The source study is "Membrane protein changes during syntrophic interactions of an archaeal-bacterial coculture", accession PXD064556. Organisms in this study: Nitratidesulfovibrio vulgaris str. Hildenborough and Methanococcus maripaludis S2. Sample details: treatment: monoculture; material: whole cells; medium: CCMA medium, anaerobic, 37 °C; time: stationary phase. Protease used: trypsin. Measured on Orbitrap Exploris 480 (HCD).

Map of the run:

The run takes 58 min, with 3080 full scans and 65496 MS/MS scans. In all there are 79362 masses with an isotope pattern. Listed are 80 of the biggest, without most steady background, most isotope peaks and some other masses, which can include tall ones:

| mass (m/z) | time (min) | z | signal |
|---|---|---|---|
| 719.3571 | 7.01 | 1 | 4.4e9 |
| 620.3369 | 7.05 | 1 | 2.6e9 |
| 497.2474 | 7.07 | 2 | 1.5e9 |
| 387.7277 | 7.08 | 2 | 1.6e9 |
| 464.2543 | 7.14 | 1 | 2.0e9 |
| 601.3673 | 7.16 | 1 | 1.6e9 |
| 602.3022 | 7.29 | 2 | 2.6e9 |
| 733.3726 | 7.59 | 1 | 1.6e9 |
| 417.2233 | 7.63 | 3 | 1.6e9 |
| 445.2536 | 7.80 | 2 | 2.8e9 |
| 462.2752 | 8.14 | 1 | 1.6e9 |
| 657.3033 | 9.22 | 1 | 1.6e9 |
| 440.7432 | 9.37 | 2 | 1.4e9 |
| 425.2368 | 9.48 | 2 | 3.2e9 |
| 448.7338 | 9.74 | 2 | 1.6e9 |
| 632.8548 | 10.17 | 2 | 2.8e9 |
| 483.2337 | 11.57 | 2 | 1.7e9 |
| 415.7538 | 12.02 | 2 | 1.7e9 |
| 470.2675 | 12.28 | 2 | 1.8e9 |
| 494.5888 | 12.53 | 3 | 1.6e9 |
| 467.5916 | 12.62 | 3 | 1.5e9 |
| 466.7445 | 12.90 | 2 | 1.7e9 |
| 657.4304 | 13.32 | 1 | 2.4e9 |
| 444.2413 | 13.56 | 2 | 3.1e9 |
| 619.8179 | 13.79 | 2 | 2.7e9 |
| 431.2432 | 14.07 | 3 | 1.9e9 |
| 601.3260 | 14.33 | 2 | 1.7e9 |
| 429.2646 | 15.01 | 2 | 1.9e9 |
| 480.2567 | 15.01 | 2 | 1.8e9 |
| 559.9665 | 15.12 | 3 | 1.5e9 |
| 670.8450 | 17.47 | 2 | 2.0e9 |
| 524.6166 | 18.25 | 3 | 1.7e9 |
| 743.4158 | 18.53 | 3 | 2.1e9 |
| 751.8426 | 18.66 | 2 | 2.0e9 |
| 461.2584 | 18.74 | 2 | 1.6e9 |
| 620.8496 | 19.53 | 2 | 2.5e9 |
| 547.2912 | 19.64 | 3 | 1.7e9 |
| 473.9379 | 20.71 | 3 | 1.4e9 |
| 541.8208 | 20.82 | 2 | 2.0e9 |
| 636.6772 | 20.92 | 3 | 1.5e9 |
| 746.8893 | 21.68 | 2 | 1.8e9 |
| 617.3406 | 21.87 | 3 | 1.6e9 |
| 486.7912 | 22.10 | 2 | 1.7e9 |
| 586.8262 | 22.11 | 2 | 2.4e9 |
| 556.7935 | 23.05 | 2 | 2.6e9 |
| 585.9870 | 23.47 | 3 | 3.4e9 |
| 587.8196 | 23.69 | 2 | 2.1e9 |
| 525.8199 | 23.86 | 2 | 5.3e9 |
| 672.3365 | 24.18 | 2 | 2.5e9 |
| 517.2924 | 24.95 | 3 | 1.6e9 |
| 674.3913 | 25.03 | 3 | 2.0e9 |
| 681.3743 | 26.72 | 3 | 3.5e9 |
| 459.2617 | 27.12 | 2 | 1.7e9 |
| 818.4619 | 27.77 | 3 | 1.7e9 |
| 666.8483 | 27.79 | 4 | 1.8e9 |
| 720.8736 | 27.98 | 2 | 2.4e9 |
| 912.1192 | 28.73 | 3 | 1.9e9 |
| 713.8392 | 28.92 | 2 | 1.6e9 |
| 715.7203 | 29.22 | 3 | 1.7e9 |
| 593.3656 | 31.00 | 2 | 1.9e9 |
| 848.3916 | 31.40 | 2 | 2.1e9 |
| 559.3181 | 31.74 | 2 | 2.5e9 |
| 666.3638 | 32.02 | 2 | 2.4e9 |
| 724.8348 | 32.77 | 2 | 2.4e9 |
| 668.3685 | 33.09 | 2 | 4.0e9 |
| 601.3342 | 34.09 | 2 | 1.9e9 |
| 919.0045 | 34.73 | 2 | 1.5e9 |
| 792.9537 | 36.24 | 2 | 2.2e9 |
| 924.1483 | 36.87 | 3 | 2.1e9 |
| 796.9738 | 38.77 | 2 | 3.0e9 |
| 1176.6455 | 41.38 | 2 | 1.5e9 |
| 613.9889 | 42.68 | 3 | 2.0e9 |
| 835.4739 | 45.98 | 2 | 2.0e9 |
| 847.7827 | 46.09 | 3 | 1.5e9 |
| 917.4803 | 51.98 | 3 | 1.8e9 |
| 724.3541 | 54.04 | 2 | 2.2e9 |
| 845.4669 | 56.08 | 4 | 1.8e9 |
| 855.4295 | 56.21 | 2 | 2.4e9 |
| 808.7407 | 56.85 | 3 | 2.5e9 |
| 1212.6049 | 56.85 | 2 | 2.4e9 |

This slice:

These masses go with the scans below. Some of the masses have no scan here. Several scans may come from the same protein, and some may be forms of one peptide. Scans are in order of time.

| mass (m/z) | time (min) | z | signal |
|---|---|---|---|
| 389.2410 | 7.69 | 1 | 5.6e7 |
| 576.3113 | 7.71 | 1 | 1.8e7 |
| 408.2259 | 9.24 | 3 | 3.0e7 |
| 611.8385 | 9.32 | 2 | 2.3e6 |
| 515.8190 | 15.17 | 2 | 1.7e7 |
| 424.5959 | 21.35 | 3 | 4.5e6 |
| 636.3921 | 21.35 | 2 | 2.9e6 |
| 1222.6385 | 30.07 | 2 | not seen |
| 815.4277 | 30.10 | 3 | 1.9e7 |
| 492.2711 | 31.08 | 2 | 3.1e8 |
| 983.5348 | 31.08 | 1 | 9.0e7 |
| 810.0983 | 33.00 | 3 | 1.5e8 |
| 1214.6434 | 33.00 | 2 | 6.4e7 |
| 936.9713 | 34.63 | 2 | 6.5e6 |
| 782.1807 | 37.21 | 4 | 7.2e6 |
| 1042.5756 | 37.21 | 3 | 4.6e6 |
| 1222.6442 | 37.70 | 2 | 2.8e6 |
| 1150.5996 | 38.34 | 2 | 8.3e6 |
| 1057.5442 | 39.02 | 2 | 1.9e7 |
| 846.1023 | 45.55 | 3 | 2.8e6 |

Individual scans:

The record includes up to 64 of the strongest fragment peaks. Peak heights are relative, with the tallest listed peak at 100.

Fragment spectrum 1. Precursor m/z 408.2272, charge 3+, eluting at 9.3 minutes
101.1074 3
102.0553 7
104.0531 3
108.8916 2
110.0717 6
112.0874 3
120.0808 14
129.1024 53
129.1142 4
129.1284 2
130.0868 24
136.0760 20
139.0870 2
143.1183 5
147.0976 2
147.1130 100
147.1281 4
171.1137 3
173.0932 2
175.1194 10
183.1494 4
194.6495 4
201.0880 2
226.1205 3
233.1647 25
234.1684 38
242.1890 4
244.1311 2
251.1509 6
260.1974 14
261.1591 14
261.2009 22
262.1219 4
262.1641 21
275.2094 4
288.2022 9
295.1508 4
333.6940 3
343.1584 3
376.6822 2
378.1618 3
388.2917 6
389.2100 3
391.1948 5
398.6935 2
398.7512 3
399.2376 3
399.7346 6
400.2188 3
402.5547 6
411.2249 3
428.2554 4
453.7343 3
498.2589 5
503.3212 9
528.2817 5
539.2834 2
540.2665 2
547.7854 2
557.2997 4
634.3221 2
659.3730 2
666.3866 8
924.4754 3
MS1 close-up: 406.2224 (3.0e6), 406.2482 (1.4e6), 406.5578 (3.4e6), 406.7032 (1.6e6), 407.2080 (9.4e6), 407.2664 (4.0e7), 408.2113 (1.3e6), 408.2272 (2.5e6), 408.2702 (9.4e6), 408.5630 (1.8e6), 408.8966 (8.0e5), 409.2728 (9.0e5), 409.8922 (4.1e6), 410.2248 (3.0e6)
Peaks accounted for:
ion	m/z
y(1) +K	147.11
y(2) +K	275.21
y(3) +L	388.29
y(3)++	194.65
y(4) +D	503.32
y(5) +Y	666.39
y(5)++	333.69
y(7) +EE	924.48
y(8)++ +A	498.26
y(9)++ +V	547.79
b(4)	428.26
b(5) +E	557.30
y(1)-H2O	129.10
y(1)-NH3	130.09
y(6)-H2O++	389.21
y(7)-H2O++	453.73
b(4)-NH3	411.22
b(5)-H2O	539.28
b(5)-NH3	540.27
a(1)	101.11
prec-NH3+++	402.55
E immonium	102.06
Y immonium	136.08
Assignment: KVAEEYDLKK
ID confidence: secure
Runners-up: n/a
Source protein: Conserved hypothetical archaeal protein (MMP0454, Q6M019)

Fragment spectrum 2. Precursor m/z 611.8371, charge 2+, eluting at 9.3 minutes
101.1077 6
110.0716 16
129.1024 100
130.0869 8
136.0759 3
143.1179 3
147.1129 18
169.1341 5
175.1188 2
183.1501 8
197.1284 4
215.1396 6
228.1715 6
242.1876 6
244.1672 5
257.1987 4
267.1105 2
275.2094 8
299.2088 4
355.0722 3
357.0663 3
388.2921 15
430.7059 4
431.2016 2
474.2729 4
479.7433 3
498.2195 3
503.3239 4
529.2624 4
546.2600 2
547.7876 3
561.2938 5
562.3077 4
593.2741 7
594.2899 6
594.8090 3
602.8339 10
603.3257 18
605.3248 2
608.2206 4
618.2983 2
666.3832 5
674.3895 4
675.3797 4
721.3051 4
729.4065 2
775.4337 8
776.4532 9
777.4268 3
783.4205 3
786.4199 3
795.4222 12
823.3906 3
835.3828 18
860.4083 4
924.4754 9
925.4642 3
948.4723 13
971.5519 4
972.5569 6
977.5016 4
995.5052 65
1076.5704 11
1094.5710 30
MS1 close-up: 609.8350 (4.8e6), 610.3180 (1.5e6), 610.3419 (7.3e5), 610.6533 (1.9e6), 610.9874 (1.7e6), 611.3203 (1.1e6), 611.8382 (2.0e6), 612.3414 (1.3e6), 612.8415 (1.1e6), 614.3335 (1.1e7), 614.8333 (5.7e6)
The same neutral mass as scan 1, in a different charge state and at about the same time. Shared peaks include that scan's y(1), y(2), y(3), y(4), y(5), y(7) and y(9)++.
Peaks accounted for:
ion	m/z
y(1) +K	147.11
y(2) +K	275.21
y(3) +L	388.29
y(4) +D	503.32
y(5) +Y	666.38
y(6) +E	795.42
y(7) +E	924.48
y(8) +A	995.51
y(9) +V	1094.57
y(9)++	547.79
b(2) +KV	228.17
b(3) +A	299.21
b(7)	835.38
b(8) +L	948.47
b(9) +K	1076.57
y(1)-H2O	129.10
y(1)-NH3	130.09
y(2)-H2O	257.20
y(6)-H2O	777.43
y(8)-H2O	977.50
a(1)	101.11
prec-H2O++	602.83
prec-NH3++	603.33
LK internal	242.19
Y immonium	136.08
Assignment: KVAEEYDLKK
ID confidence: secure
Runners-up: n/a
Source protein: Conserved hypothetical archaeal protein (MMP0454, Q6M019)

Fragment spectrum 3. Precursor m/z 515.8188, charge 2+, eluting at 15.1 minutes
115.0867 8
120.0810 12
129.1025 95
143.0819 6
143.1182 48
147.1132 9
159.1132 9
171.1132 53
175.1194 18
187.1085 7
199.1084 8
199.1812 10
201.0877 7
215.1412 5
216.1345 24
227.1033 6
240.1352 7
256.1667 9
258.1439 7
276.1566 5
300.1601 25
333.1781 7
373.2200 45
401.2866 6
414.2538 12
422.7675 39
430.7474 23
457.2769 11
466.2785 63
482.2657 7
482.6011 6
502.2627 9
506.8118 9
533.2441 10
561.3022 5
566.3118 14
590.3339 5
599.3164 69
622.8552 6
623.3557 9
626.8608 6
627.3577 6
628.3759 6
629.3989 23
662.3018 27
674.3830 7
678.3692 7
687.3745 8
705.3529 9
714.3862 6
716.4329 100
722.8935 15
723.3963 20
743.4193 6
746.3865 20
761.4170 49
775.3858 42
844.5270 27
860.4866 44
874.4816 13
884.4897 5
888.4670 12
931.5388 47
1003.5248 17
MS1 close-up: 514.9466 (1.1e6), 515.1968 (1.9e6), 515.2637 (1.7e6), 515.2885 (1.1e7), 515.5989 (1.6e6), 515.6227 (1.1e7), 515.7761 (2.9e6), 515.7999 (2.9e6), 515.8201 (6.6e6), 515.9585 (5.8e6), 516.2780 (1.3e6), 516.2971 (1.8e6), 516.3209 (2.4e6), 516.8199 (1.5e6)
Peaks accounted for:
ion	m/z
y(1) +R	175.12
y(3) +LI	401.29
y(5) +DI	629.40
y(6) +S	716.43
y(7) +K	844.53
y(7)++	422.77
y(8)++ +S	466.28
b(2) +VS	187.11
y(7)-NH3++	414.25
y(8)-H2O++	457.28
a(2)	159.11
prec-H2O++	506.81
Assignment: VSKSDILIR
ID confidence: secure
Runners-up: n/a
Source protein: Large ribosomal subunit protein uL16 (rpl10e, Q6LXR0)

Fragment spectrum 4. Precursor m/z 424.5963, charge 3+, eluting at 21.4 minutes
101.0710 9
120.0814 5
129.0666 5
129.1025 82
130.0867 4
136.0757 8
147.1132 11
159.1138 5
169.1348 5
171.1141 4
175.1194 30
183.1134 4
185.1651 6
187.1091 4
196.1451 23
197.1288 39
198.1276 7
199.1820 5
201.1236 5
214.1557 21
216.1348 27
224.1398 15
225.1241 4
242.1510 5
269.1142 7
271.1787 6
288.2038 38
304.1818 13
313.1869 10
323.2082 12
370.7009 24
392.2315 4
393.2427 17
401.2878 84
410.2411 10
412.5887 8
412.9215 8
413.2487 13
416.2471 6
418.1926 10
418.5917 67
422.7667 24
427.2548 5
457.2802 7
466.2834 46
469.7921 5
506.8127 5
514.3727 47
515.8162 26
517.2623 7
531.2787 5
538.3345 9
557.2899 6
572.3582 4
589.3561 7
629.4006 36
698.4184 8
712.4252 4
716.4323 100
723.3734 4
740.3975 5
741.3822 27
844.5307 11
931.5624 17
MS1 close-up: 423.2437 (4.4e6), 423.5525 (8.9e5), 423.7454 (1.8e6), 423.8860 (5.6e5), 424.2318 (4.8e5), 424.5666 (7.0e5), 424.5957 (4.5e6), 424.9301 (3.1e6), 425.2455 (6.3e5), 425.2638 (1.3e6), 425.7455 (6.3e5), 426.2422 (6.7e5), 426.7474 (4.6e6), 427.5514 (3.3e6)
Compared with scan 3, the neutral mass is about 241.14 Da heavier. Recurring here: scan 3's y(1), y(3), y(5), y(6), y(7), y(7)++ and y(8)++.
Peaks accounted for:
ion	m/z
y(1) +R	175.12
y(2) +I	288.20
y(3) +L	401.29
y(4) +I	514.37
y(5) +D	629.40
y(6) +S	716.43
y(7) +K	844.53
y(7)++	422.77
y(8) +S	931.56
y(8)++	466.28
y(9)++ +V	515.82
y(10)++ +L	572.36
b(2) +QL	242.15
y(2)-NH3	271.18
y(6)-H2O	698.42
y(8)-H2O++	457.28
y(9)-H2O++	506.81
b(2)-H2O	224.14
b(2)-NH3	225.12
b(3)-H2O	323.21
b(4)-H2O	410.24
b(5)-H2O	538.33
b(6)-H2O++	313.19
b(7)-H2O	740.40
b(7)-NH3	741.38
b(7)-H2O++	370.70
a(1)	101.07
a(2)	214.16
prec-H2O+++	418.59
VS-CO internal	159.11
VS internal	187.11
SK internal	216.13
SKSD internal	418.19
Assignment: QLVSKSDILIR
ID confidence: secure
Runners-up: n/a
Source protein: Large ribosomal subunit protein uL16 (rpl10e, Q6LXR0)

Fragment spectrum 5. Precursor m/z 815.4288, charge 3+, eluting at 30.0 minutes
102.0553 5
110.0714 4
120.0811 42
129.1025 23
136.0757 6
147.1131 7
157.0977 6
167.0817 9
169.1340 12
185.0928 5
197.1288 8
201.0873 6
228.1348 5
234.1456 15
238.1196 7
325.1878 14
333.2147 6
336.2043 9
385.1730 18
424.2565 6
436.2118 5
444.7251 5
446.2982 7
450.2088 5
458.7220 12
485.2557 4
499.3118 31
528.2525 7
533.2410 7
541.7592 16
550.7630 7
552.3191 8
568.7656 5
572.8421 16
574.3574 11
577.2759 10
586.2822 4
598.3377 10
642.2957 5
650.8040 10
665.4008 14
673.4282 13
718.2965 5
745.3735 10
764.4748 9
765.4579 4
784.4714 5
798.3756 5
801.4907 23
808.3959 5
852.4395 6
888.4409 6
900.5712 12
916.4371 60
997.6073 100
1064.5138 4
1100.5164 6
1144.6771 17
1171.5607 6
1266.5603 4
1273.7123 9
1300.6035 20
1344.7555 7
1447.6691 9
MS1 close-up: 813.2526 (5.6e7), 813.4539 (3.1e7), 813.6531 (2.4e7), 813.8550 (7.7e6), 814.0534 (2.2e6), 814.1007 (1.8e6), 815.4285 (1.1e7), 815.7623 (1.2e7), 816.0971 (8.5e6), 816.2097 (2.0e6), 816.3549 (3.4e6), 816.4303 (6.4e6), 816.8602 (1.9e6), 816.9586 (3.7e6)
Peaks accounted for:
ion	m/z
y(1) +K	147.11
y(2) +S	234.15
y(3) +V	333.21
y(4) +L	446.30
y(5) +Q	574.36
y(6) +V	673.43
y(7) +Q	801.49
y(9) +PV	997.61
y(9)++	499.31
y(10) +F	1144.68
y(10)++	572.84
y(11) +E	1273.71
y(12) +A	1344.76
b(3) +VVH	336.20
b(5) +YV	598.34
b(6) +M(ox)	745.37
b(8) +GN	916.44
b(8)++	458.72
b(10) +PS	1100.52
b(10)++	550.76
b(11) +A	1171.56
b(11)++	586.28
b(12) +E	1300.60
b(12)++	650.80
b(13) +F	1447.67
y(1)-H2O	129.10
b(8)-CH4SO	852.44
b(8)-NH3++	450.21
b(10)-H2O++	541.76
b(11)-H2O++	577.28
b(12)-NH3++	642.30
a(8)	888.44
PS-CO internal	157.10
PS-H2O internal	167.08
PV-CO internal	169.13
PS internal	185.09
PV internal	197.13
AE internal	201.09
VQ internal	228.13
PVQ internal	325.19
PSAE internal	385.17
PVQV internal	424.26
PVQVQ internal	552.32
PVQVQL internal	665.40
E immonium	102.06
H immonium	110.07
F immonium	120.08
Y immonium	136.08
Assignment: VVHYVM(ox)GNPSAEFPVQVQLVSK
ID confidence: secure
Runners-up: n/a
Source protein: Large ribosomal subunit protein uL16 (rpl10e, Q6LXR0)

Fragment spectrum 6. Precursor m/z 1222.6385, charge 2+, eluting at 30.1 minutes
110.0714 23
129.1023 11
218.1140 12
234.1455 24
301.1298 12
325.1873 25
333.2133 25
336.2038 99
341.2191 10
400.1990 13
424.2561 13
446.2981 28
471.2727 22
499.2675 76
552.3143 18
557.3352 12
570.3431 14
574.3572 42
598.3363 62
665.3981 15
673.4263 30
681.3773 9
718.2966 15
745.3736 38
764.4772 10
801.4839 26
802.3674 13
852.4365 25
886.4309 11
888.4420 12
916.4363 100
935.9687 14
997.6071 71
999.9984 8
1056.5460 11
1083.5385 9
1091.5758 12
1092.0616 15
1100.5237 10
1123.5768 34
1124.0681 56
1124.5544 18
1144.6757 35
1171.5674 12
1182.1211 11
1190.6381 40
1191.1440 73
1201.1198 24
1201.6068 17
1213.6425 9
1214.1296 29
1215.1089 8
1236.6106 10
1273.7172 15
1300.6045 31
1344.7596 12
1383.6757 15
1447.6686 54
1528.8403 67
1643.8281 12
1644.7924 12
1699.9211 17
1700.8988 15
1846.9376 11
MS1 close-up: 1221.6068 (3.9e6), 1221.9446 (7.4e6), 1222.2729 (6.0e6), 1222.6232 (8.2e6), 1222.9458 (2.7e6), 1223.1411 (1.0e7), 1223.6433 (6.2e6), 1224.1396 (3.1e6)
Same neutral mass as scan 5, at another charge and at about the same time. The peaks in common include that scan's y(4), y(5), y(6), y(7), y(9), y(10), y(11) and y(12).
Peaks accounted for:
ion	m/z
y(2) +SK	234.15
y(3) +V	333.21
y(4) +L	446.30
y(5) +Q	574.36
y(6) +V	673.43
y(7) +Q	801.48
y(9) +PV	997.61
y(10) +F	1144.68
y(11) +E	1273.72
y(12) +A	1344.76
y(14) +PS	1528.84
y(16) +GN	1699.92
y(17) +M(ox)	1846.94
y(20)++ +HYV	1123.58
b(3) +VVH	336.20
b(4) +Y	499.27
b(5) +V	598.34
b(6) +M(ox)	745.37
b(8) +GN	916.44
b(10) +PS	1100.52
b(11) +A	1171.57
b(12) +E	1300.60
b(13) +F	1447.67
b(16)++ +PVQ	886.43
b(17)++ +V	935.97
b(18)++ +Q	1000.00
y(1)-H2O	129.10
y(5)-NH3	557.34
y(20)-CH4SO++	1091.58
b(6)-CH4SO	681.38
b(8)-CH4SO	852.44
b(12)-CH4SO	1236.61
b(13)-CH4SO	1383.68
a(4)	471.27
a(5)	570.34
a(8)	888.44
prec-CH4SO++	1190.64
prec-H2O++	1213.64
prec-NH3++	1214.13
HY internal	301.13
PVQ internal	325.19
VQL internal	341.22
VHY internal	400.20
PVQV internal	424.26
PVQVQ internal	552.31
PVQVQL internal	665.40
H immonium	110.07
prec-CH4SO++ 13C	1191.14
Assignment: VVHYVM(ox)GNPSAEFPVQVQLVSK
ID confidence: secure
Runners-up: n/a
Source protein: Large ribosomal subunit protein uL16 (rpl10e, Q6LXR0)

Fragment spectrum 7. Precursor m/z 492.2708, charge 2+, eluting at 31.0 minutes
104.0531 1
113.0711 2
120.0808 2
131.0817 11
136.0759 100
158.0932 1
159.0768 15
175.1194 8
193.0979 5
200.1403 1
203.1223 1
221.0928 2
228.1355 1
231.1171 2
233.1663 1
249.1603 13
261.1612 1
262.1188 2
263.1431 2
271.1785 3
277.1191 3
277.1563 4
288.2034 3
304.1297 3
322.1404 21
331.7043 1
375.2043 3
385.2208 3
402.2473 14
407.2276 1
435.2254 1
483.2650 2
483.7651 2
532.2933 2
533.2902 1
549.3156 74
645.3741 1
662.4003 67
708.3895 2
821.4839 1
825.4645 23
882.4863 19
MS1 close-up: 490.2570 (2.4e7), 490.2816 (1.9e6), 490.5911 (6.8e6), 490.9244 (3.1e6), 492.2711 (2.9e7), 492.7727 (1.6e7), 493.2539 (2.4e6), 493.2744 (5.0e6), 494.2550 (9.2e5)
Peaks accounted for:
ion	m/z
y(1) +R	175.12
y(2) +I	288.20
y(3) +N	402.25
y(4) +F	549.32
y(5) +L	662.40
y(5)++	331.70
y(6) +Y	825.46
y(7) +G	882.49
b(2) +TG	159.08
b(3) +Y	322.14
b(4) +L	435.23
y(1)-NH3	158.09
y(2)-NH3	271.18
y(3)-NH3	385.22
y(4)-NH3	532.29
y(5)-NH3	645.37
b(3)-H2O	304.13
a(2)	131.08
a(4)	407.23
prec-H2O++	483.27
GY-CO internal	193.10
NI-CO internal	200.14
GY internal	221.09
NI internal	228.14
LF-CO internal	233.17
YL-CO internal	249.16
LF internal	261.16
FN internal	262.12
YL internal	277.16
LFN internal	375.20
F immonium	120.08
Y immonium	136.08
prec-H2O++ 13C	483.77
Assignment: TGYLFNIR
ID confidence: secure
Runners-up: n/a
Source protein: Large ribosomal subunit protein uL16 (rpl10e, Q6LXR0)

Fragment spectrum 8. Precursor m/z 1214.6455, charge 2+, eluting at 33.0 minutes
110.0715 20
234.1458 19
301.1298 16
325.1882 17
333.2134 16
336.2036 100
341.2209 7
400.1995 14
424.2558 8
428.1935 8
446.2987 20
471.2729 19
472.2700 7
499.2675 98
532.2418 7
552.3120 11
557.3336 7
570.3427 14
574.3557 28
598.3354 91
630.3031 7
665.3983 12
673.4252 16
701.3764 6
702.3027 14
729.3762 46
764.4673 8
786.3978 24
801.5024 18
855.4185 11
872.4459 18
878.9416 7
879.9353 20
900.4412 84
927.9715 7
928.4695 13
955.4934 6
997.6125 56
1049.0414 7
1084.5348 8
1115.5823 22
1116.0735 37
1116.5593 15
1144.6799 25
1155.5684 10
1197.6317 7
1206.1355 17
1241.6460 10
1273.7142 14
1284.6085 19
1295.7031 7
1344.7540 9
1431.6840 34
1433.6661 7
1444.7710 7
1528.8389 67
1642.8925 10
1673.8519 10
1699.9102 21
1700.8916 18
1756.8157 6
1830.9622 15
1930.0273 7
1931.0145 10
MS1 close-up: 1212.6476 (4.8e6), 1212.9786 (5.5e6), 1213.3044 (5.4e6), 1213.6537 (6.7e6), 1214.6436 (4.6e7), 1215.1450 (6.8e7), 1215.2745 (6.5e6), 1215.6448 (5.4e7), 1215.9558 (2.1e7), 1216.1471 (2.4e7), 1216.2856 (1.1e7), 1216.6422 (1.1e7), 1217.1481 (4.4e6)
Against scan 6, the neutral mass is about 15.99 Da lighter. Recurring here: that scan's y(5), y(6), y(9), y(10), y(11), y(12), y(14) and y(16). Shifted by that mass: that scan's b(6) to 729.38, b(8) to 900.44, b(10) to 1084.53, b(11) to 1155.57, b(12) to 1284.61.
Peaks accounted for:
ion	m/z
y(2) +SK	234.15
y(3) +V	333.21
y(4) +L	446.30
y(5) +Q	574.36
y(6) +V	673.43
y(9) +PVQ	997.61
y(10) +F	1144.68
y(11) +E	1273.71
y(12) +A	1344.75
y(14) +PS	1528.84
y(15) +N	1642.89
y(16) +G	1699.91
y(17) +M	1830.96
y(18) +V	1930.03
y(20)++ +HY	1115.58
b(3) +VVH	336.20
b(4) +Y	499.27
b(5) +V	598.34
b(6) +M	729.38
b(7) +G	786.40
b(8) +N	900.44
b(10) +PS	1084.53
b(11) +A	1155.57
b(12) +E	1284.61
b(13) +F	1431.68
b(17)++	927.97
y(5)-NH3	557.33
a(4)	471.27
a(5)	570.34
a(8)	872.45
prec-NH3++	1206.14
HY internal	301.13
PVQ internal	325.19
VQL internal	341.22
VHY internal	400.20
PVQV internal	424.26
PSAEF internal	532.24
PVQVQ internal	552.31
PVQVQL internal	665.40
H immonium	110.07
b(17)++ 13C	928.47
y(18) 13C	1931.01
Assignment: VVHYVMGNPSAEFPVQVQLVSK
ID confidence: secure
Runners-up: n/a
Source protein: Large ribosomal subunit protein uL16 (rpl10e, Q6LXR0)

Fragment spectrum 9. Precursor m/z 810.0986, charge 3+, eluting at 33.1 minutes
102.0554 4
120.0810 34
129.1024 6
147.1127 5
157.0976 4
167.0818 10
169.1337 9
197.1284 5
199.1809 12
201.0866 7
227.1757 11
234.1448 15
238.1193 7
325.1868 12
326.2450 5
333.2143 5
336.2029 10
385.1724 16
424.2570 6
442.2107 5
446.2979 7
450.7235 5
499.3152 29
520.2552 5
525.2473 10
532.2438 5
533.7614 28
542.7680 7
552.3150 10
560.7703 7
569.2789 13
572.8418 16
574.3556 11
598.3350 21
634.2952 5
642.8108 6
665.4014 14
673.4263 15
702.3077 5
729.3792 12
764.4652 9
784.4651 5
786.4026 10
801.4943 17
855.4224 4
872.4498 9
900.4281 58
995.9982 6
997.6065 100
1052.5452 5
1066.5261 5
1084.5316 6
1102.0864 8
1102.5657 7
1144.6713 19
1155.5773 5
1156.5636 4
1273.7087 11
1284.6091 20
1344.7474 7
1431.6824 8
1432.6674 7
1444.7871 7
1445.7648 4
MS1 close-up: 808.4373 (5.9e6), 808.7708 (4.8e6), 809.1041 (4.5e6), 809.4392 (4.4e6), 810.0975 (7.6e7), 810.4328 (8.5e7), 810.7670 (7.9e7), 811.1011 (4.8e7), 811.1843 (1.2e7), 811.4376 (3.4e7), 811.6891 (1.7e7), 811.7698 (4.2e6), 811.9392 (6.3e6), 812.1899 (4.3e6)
The same neutral mass as scan 8, in a different charge state and at about the same time. Recurring here: scan 8's y(3), y(4), y(5), y(6), y(9), y(10), y(11) and y(12).
Peaks accounted for:
ion	m/z
y(1) +K	147.11
y(2) +S	234.14
y(3) +V	333.21
y(4) +L	446.30
y(5) +Q	574.36
y(6) +V	673.43
y(7) +Q	801.49
y(9) +PV	997.61
y(9)++	499.32
y(10) +F	1144.67
y(10)++	572.84
y(11) +E	1273.71
y(12) +A	1344.75
b(3) +VVH	336.20
b(5) +YV	598.34
b(6) +M	729.38
b(7) +G	786.40
b(8) +N	900.43
b(8)++	450.72
b(10) +PS	1084.53
b(10)++	542.77
b(11) +A	1155.58
b(12) +E	1284.61
b(12)++	642.81
b(13) +F	1431.68
y(1)-H2O	129.10
y(7)-NH3	784.47
b(8)-NH3++	442.21
b(10)-H2O	1066.53
b(10)-H2O++	533.76
b(11)-H2O++	569.28
b(12)-NH3++	634.30
a(8)	872.45
PV-CO internal	169.13
PV internal	197.13
AE internal	201.09
PVQ internal	325.19
PSAE internal	385.17
PVQV internal	424.26
PSAEF internal	532.24
PVQVQ internal	552.32
PVQVQL internal	665.40
E immonium	102.06
F immonium	120.08
Assignment: VVHYVMGNPSAEFPVQVQLVSK
ID confidence: secure
Runners-up: n/a
Source protein: Large ribosomal subunit protein uL16 (rpl10e, Q6LXR0)

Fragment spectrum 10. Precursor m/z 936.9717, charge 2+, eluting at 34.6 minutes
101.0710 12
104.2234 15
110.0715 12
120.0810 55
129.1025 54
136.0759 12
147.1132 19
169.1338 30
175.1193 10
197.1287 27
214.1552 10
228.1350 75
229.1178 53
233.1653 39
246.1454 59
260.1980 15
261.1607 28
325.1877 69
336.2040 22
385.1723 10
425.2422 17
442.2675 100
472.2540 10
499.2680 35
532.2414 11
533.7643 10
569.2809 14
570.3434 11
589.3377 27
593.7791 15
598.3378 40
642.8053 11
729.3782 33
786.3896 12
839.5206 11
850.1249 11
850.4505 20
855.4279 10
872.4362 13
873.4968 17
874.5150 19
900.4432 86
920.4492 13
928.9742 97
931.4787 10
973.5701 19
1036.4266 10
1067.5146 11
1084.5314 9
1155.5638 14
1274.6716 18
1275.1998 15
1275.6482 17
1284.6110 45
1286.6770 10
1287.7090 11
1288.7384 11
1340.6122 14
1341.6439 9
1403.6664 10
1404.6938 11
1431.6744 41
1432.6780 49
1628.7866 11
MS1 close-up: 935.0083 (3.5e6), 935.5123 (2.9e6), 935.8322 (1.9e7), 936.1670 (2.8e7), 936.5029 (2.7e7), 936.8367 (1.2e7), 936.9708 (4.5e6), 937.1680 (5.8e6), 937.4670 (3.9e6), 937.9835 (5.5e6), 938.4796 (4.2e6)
Against scan 9, this peptide measures about 555.35 Da lighter. Shared peaks include scan 9's b(5), b(6), b(8), b(10), b(11), b(12), b(12)++ and b(13). Shifted by that mass: scan 9's y(7) to 246.15 (y(2) here), y(9) to 442.27 (y(4) here), y(10) to 589.34 (y(5) here).
Peaks accounted for:
ion	m/z
y(2) +QV	246.15
y(4) +PV	442.27
y(5) +F	589.34
b(3) +VVH	336.20
b(4) +Y	499.27
b(5) +V	598.34
b(6) +M	729.38
b(8) +GN	900.44
b(10) +PS	1084.53
b(11) +A	1155.56
b(12) +E	1284.61
b(12)++	642.81
b(13) +F	1431.67
y(2)-H2O	228.14
y(2)-NH3	229.12
y(4)-NH3	425.24
b(10)-H2O++	533.76
b(11)-H2O++	569.28
a(5)	570.34
PV-CO internal	169.13
PV internal	197.13
PVQ internal	325.19
PSAE internal	385.17
FPVQ internal	472.25
PSAEF internal	532.24
Q immonium	101.07
H immonium	110.07
F immonium	120.08
Y immonium	136.08
b(13) 13C	1432.68
Assignment: VVHYVMGNPSAEFPVQV
ID confidence: secure
Runners-up: n/a
Source protein: Large ribosomal subunit protein uL16 (rpl10e, Q6LXR0)

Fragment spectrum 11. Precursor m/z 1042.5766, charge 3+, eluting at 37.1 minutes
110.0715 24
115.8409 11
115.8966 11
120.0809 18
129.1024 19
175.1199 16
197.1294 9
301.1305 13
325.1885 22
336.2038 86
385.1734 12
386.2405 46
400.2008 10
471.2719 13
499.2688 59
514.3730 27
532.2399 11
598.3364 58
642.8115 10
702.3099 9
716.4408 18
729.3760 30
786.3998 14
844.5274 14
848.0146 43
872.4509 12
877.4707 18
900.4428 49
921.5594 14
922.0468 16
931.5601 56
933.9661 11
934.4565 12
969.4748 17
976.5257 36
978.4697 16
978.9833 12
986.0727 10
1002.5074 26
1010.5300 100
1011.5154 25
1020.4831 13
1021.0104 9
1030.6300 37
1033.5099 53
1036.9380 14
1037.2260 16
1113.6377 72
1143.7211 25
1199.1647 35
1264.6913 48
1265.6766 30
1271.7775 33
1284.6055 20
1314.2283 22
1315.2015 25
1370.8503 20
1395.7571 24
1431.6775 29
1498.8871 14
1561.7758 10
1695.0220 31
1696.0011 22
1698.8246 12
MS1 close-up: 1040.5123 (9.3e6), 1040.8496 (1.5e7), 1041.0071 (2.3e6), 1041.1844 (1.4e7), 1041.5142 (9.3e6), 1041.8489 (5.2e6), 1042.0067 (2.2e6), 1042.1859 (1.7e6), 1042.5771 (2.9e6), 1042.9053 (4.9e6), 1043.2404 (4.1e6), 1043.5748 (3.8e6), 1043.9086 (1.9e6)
Relative to scan 8, this peptide measures about 697.43 Da heavier. Shared peaks include that scan's b(3), b(4), b(5), b(6), b(7), b(8), b(12) and b(13). Shifted by that mass: scan 8's y(2) to 931.56 (y(8) here), y(3) to 1030.63 (y(9) here), y(4) to 1143.72 (y(10) here), y(5) to 1271.78 (y(11) here), y(6) to 1370.85 (y(12) here).
Peaks accounted for:
ion	m/z
y(1) +R	175.12
y(4) +ILI	514.37
y(6) +SD	716.44
y(7) +K	844.53
y(8) +S	931.56
y(9) +V	1030.63
y(10) +L	1143.72
y(11) +Q	1271.78
y(12) +V	1370.85
y(13) +Q	1498.89
y(15) +PV	1695.02
y(15)++	848.01
y(16)++ +F	921.56
y(17)++ +E	986.07
y(20)++ +PSA	1113.64
y(22)++ +GN	1199.16
y(23)++ +M	1264.69
y(24)++ +V	1314.23
y(25)++ +Y	1395.76
y(26)+++ +H	976.53
b(3) +VVH	336.20
b(4) +Y	499.27
b(5) +V	598.34
b(6) +M	729.38
b(7) +G	786.40
b(8) +N	900.44
b(12)	1284.61
b(12)++	642.81
b(13) +F	1431.68
a(4)	471.27
a(8)	872.45
PV internal	197.13
HY internal	301.13
PVQ internal	325.19
PSAE internal	385.17
VHY internal	400.20
PSAEF internal	532.24
H immonium	110.07
F immonium	120.08
Assignment: VVHYVMGNPSAEFPVQVQLVSKSDILIR
ID confidence: probable
Runners-up: n/a
Source protein: Large ribosomal subunit protein uL16 (rpl10e, Q6LXR0)

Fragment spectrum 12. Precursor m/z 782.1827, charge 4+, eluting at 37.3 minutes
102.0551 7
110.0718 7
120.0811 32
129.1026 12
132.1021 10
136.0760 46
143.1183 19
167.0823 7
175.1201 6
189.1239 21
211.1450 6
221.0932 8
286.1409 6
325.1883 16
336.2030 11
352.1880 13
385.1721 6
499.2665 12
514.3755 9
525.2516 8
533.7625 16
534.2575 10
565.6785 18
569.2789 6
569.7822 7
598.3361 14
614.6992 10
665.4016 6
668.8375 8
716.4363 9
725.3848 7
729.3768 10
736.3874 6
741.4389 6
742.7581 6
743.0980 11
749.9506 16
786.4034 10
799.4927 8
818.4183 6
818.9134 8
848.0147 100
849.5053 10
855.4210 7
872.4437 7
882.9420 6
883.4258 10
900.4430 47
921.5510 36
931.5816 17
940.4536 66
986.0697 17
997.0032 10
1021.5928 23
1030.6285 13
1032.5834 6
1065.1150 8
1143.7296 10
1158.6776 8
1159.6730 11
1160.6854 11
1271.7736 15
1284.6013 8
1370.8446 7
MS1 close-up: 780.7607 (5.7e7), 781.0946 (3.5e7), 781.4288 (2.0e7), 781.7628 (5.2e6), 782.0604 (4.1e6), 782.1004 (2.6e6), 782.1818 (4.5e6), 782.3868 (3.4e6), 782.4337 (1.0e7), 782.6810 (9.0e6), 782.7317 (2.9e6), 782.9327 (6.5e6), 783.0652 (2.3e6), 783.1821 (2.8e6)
Same neutral mass as scan 11, in a different charge state and at about the same time. The peaks in common include scan 11's y(6), y(9), y(10), y(11), y(12), y(15)++, y(16)++ and y(17)++.
Peaks accounted for:
ion	m/z
y(1) +R	175.12
y(4) +ILI	514.38
y(6) +SD	716.44
y(9) +VSK	1030.63
y(10) +L	1143.73
y(11) +Q	1271.77
y(12) +V	1370.84
y(13)++ +Q	749.95
y(14)++ +V	799.49
y(15)++ +P	848.01
y(15)+++	565.68
y(16)++ +F	921.55
y(16)+++	614.70
y(17)++ +E	986.07
y(18)++ +A	1021.59
y(19)++ +S	1065.12
y(20)+++ +P	742.76
b(3) +VVH	336.20
b(4) +Y	499.27
b(5) +V	598.34
b(6) +M	729.38
b(7) +G	786.40
b(8) +N	900.44
b(12)	1284.60
y(13)-NH3++	741.44
b(8)-NH3	883.43
b(10)-H2O++	533.76
b(10)-NH3++	534.26
b(11)-H2O++	569.28
b(11)-NH3++	569.78
a(8)	872.44
PVQ internal	325.19
PSAE internal	385.17
PVQVQL internal	665.40
E immonium	102.06
H immonium	110.07
F immonium	120.08
Y immonium	136.08
y(20)+++ 13C	743.10
Assignment: VVHYVMGNPSAEFPVQVQLVSKSDILIR
ID confidence: secure
Runners-up: n/a
Source protein: Large ribosomal subunit protein uL16 (rpl10e, Q6LXR0)

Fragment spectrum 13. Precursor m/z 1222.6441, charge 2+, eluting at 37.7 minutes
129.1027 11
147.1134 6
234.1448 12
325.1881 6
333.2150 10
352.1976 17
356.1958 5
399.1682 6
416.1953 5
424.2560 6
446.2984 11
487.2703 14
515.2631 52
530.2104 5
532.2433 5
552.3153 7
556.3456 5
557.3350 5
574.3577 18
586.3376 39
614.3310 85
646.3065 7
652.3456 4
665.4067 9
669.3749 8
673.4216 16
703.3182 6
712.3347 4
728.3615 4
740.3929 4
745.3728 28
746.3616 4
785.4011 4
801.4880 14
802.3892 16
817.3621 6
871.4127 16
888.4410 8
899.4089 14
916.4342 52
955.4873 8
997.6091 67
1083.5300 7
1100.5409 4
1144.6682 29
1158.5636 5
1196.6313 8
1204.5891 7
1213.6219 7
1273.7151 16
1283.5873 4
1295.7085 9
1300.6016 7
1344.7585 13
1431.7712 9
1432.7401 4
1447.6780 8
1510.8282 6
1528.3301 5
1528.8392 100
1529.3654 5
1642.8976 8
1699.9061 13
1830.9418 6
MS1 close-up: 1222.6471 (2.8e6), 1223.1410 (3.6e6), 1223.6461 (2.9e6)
Same neutral mass as scan 5, at another charge, but 8 min later. A modification may sit on another residue here, which would move the fragments between the two sites. Shared peaks include that scan's y(4), y(5), y(6), y(7), y(9), y(10), y(11) and y(12).
Peaks accounted for:
ion	m/z
y(1) +K	147.11
y(2) +S	234.14
y(3) +V	333.22
y(4) +L	446.30
y(5) +Q	574.36
y(6) +V	673.42
y(7) +Q	801.49
y(9) +PV	997.61
y(10) +F	1144.67
y(11) +E	1273.72
y(12) +A	1344.76
y(13) +S	1431.77
y(14) +P	1528.84
y(15) +N	1642.90
y(16) +G	1699.91
y(17) +M	1830.94
b(3) +VVH(ox)	352.20
b(4) +Y	515.26
b(5) +V	614.33
b(6) +M	745.37
b(7) +G	802.39
b(8) +N	916.43
b(12)	1300.60
b(13) +F	1447.68
y(1)-H2O	129.10
y(5)-H2O	556.35
y(5)-NH3	557.34
y(14)-H2O	1510.83
b(8)-NH3	899.41
b(12)-NH3	1283.59
a(4)	487.27
a(5)	586.34
a(8)	888.44
prec-H2O++	1213.62
PVQ internal	325.19
QVQ internal	356.20
VH(ox)Y internal	416.20
PVQV internal	424.26
PSAEF internal	532.24
PVQVQ internal	552.32
Assignment: VVH(ox)YVMGNPSAEFPVQVQLVSK
ID confidence: secure
Runners-up: n/a
Source protein: Large ribosomal subunit protein uL16 (rpl10e, Q6LXR0)

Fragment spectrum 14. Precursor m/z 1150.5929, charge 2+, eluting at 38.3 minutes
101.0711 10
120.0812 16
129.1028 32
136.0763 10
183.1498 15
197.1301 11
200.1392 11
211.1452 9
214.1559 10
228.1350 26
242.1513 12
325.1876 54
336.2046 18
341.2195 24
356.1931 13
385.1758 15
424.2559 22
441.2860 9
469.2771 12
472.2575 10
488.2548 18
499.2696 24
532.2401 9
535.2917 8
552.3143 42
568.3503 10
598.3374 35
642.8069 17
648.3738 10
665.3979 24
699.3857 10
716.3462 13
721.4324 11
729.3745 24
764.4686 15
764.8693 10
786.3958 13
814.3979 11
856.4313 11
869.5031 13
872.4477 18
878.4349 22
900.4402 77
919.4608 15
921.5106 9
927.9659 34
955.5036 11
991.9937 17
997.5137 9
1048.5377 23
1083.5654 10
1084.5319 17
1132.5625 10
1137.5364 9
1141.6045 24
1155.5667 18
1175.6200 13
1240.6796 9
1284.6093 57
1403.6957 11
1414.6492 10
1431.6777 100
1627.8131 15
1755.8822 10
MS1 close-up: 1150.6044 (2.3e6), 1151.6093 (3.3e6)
Relative to scan 9, this peptide measures about 128.10 Da lighter. Shared peaks include that scan's b(6), b(7), b(8), b(10), b(11), b(12), b(12)++ and b(13). Moved by the same mass: that scan's y(9) to 869.50 (y(8) here).
Peaks accounted for:
ion	m/z
y(8)	869.50
b(3) +VVH	336.20
b(4) +Y	499.27
b(5) +V	598.34
b(6) +M	729.37
b(7) +G	786.40
b(8) +N	900.44
b(10) +PS	1084.53
b(11) +A	1155.57
b(12) +E	1284.61
b(12)++	642.81
b(13) +F	1431.68
b(13)++	716.35
b(14)++ +P	764.87
b(15) +V	1627.81
b(15)++	814.40
b(16) +Q	1755.88
b(16)++	878.43
b(17)++ +V	927.97
b(18)++ +Q	991.99
b(19)++ +L	1048.54
b(11)-H2O	1137.54
b(13)-NH3	1414.65
b(17)-NH3++	919.46
a(8)	872.45
prec-H2O++	1141.60
PV internal	197.13
VQ-CO internal	200.14
QL-CO internal	214.16
VQ internal	228.14
QL internal	242.15
PVQ internal	325.19
VQL internal	341.22
QVQ internal	356.19
PSAE internal	385.18
PVQV internal	424.26
QVQL internal	469.28
FPVQ internal	472.26
PSAEF internal	532.24
PVQVQ internal	552.31
PVQVQL internal	665.40
Q immonium	101.07
F immonium	120.08
Y immonium	136.08
Assignment: VVHYVMGNPSAEFPVQVQLVS
ID confidence: secure
Runners-up: n/a
Source protein: Large ribosomal subunit protein uL16 (rpl10e, Q6LXR0)

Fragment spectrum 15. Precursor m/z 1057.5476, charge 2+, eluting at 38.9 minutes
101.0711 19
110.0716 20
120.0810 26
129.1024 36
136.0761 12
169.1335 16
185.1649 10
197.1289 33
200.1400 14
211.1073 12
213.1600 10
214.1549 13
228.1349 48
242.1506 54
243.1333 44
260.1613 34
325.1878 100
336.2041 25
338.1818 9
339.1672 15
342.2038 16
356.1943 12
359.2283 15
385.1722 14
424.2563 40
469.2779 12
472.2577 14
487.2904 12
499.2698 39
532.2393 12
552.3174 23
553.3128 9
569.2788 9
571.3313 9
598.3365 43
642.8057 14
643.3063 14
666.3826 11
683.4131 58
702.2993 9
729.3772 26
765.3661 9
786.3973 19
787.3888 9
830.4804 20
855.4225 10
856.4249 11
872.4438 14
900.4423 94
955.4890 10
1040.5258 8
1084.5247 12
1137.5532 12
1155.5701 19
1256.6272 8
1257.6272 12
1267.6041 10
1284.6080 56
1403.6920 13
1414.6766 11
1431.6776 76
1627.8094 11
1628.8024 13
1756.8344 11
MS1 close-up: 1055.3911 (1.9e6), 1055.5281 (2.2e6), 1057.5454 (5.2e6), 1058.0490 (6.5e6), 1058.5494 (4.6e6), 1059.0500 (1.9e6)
Compared with scan 14, the neutral mass is about 186.09 Da lighter. The peaks in common include scan 14's b(7), b(8), b(10), b(11), b(12), b(12)++, b(13) and b(15). Shifted by that mass: scan 14's y(8) to 683.41 (y(6) here).
Peaks accounted for:
ion	m/z
y(2) +QL	260.16
y(3) +V	359.23
y(4) +Q	487.29
y(6) +PV	683.41
y(7) +F	830.48
b(3) +VVH	336.20
b(4) +Y	499.27
b(5) +V	598.34
b(6) +M	729.38
b(7) +G	786.40
b(8) +N	900.44
b(10) +PS	1084.52
b(11) +A	1155.57
b(12) +E	1284.61
b(12)++	642.81
b(13) +F	1431.68
b(15) +PV	1627.81
y(2)-H2O	242.15
y(2)-NH3	243.13
y(3)-NH3	342.20
y(4)-H2O	469.28
y(6)-NH3	666.38
b(11)-H2O	1137.55
b(11)-H2O++	569.28
a(8)	872.44
PV-CO internal	169.13
PV internal	197.13
VQ-CO internal	200.14
VQ internal	228.13
PVQ internal	325.19
QVQ internal	356.19
PSAE internal	385.17
PVQV internal	424.26
FPVQ internal	472.26
PSAEF internal	532.24
PVQVQ internal	552.32
Q immonium	101.07
H immonium	110.07
F immonium	120.08
Y immonium	136.08
b(12)++ 13C	643.31
b(15) 13C	1628.80
Assignment: VVHYVMGNPSAEFPVQVQL
ID confidence: secure
Runners-up: n/a
Source protein: Large ribosomal subunit protein uL16 (rpl10e, Q6LXR0)

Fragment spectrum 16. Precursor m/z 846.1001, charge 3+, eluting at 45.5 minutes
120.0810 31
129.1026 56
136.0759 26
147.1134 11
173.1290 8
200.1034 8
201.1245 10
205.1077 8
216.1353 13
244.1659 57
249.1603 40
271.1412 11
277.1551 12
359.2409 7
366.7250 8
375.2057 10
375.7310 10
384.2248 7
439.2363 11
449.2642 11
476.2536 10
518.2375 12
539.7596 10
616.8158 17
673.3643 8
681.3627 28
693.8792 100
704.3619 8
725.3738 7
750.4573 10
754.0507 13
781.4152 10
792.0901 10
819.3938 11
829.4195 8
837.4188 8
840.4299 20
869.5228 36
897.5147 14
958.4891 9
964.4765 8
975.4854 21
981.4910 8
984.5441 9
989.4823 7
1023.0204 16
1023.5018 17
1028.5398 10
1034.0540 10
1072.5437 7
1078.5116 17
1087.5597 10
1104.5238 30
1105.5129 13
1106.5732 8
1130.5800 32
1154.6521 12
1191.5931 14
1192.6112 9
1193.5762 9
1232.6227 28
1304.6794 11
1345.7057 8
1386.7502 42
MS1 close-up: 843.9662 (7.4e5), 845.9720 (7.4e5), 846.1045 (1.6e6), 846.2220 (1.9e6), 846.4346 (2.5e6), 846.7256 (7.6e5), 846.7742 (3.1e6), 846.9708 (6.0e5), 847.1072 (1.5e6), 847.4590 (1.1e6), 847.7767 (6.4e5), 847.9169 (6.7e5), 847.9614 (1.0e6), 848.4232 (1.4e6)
Peaks accounted for:
ion	m/z
y(1) +K	147.11
y(2) +P	244.17
y(3) +M	375.21
y(4) +T	476.25
y(6) +EV	704.36
y(7) +D	819.39
y(9) +GV	975.49
y(10) +E	1104.52
y(11) +K	1232.62
y(11)++	616.82
y(12) +I	1345.71
y(12)++	673.36
y(17)++	958.49
y(18)++ +E	1023.02
y(20)++ +SK	1130.58
y(20)+++	754.05
b(2) +YL	277.16
b(8)	964.48
b(9) +N	1078.51
b(9)++	539.76
b(10) +L	1191.59
b(11) +I	1304.68
b(13)++ +KE	781.42
b(17)++	981.49
y(1)-H2O	129.10
b(19)-H2O++	1072.54
a(2)	249.16
prec-NH3+++	840.43
LS-CO internal	173.13
LS internal	201.12
SK internal	216.14
Y immonium	136.08
Assignment: YLSKEDVENLIKEGVDEVTMPK
ID confidence: secure
Runners-up: n/a
Source protein: Conserved hypothetical archaeal protein (MMP0454, Q6M019)

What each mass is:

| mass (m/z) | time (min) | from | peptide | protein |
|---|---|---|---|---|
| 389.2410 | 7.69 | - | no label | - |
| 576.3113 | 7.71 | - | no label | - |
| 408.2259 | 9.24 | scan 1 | KVAEEYDLKK | Conserved hypothetical archaeal protein (Q6M019) |
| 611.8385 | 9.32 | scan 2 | KVAEEYDLKK | Conserved hypothetical archaeal protein (Q6M019) |
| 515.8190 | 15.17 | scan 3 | VSKSDILIR | rpl10e |
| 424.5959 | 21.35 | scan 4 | QLVSKSDILIR | rpl10e |
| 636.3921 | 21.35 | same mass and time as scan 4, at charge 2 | QLVSKSDILIR | rpl10e |
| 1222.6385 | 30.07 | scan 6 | VVHYVM(ox)GNPSAEFPVQVQLVSK | rpl10e |
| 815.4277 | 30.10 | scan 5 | VVHYVM(ox)GNPSAEFPVQVQLVSK | rpl10e |
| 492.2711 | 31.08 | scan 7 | TGYLFNIR | rpl10e |
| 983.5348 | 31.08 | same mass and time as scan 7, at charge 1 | TGYLFNIR | rpl10e |
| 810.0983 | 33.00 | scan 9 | VVHYVMGNPSAEFPVQVQLVSK | rpl10e |
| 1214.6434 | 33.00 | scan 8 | VVHYVMGNPSAEFPVQVQLVSK | rpl10e |
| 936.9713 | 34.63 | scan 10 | VVHYVMGNPSAEFPVQV | rpl10e |
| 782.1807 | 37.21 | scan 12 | VVHYVMGNPSAEFPVQVQLVSKSDILIR | rpl10e |
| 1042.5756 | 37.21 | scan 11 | VVHYVMGNPSAEFPVQVQLVSKSDILIR | rpl10e |
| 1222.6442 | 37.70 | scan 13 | VVH(ox)YVMGNPSAEFPVQVQLVSK | rpl10e |
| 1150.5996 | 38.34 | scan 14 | VVHYVMGNPSAEFPVQVQLVS | rpl10e |
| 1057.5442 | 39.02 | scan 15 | VVHYVMGNPSAEFPVQVQL | rpl10e |
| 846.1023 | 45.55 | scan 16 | YLSKEDVENLIKEGVDEVTMPK | Conserved hypothetical archaeal protein (Q6M019) |

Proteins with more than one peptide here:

- Scans 1, 2 and 16: 2 peptides of Conserved hypothetical archaeal protein (MMP0454, Q6M019). These scans cover residues 13-34 and 90-99 of its 173 residues.
- Scans 3, 4, 5, 6, 7, 8, 9, 10, 11, 12, 13, 14 and 15: 8 peptides of Large ribosomal subunit protein uL16 (rpl10e, Q6LXR0). These scans cover residues 31-58 and 80-87 of its 173 residues.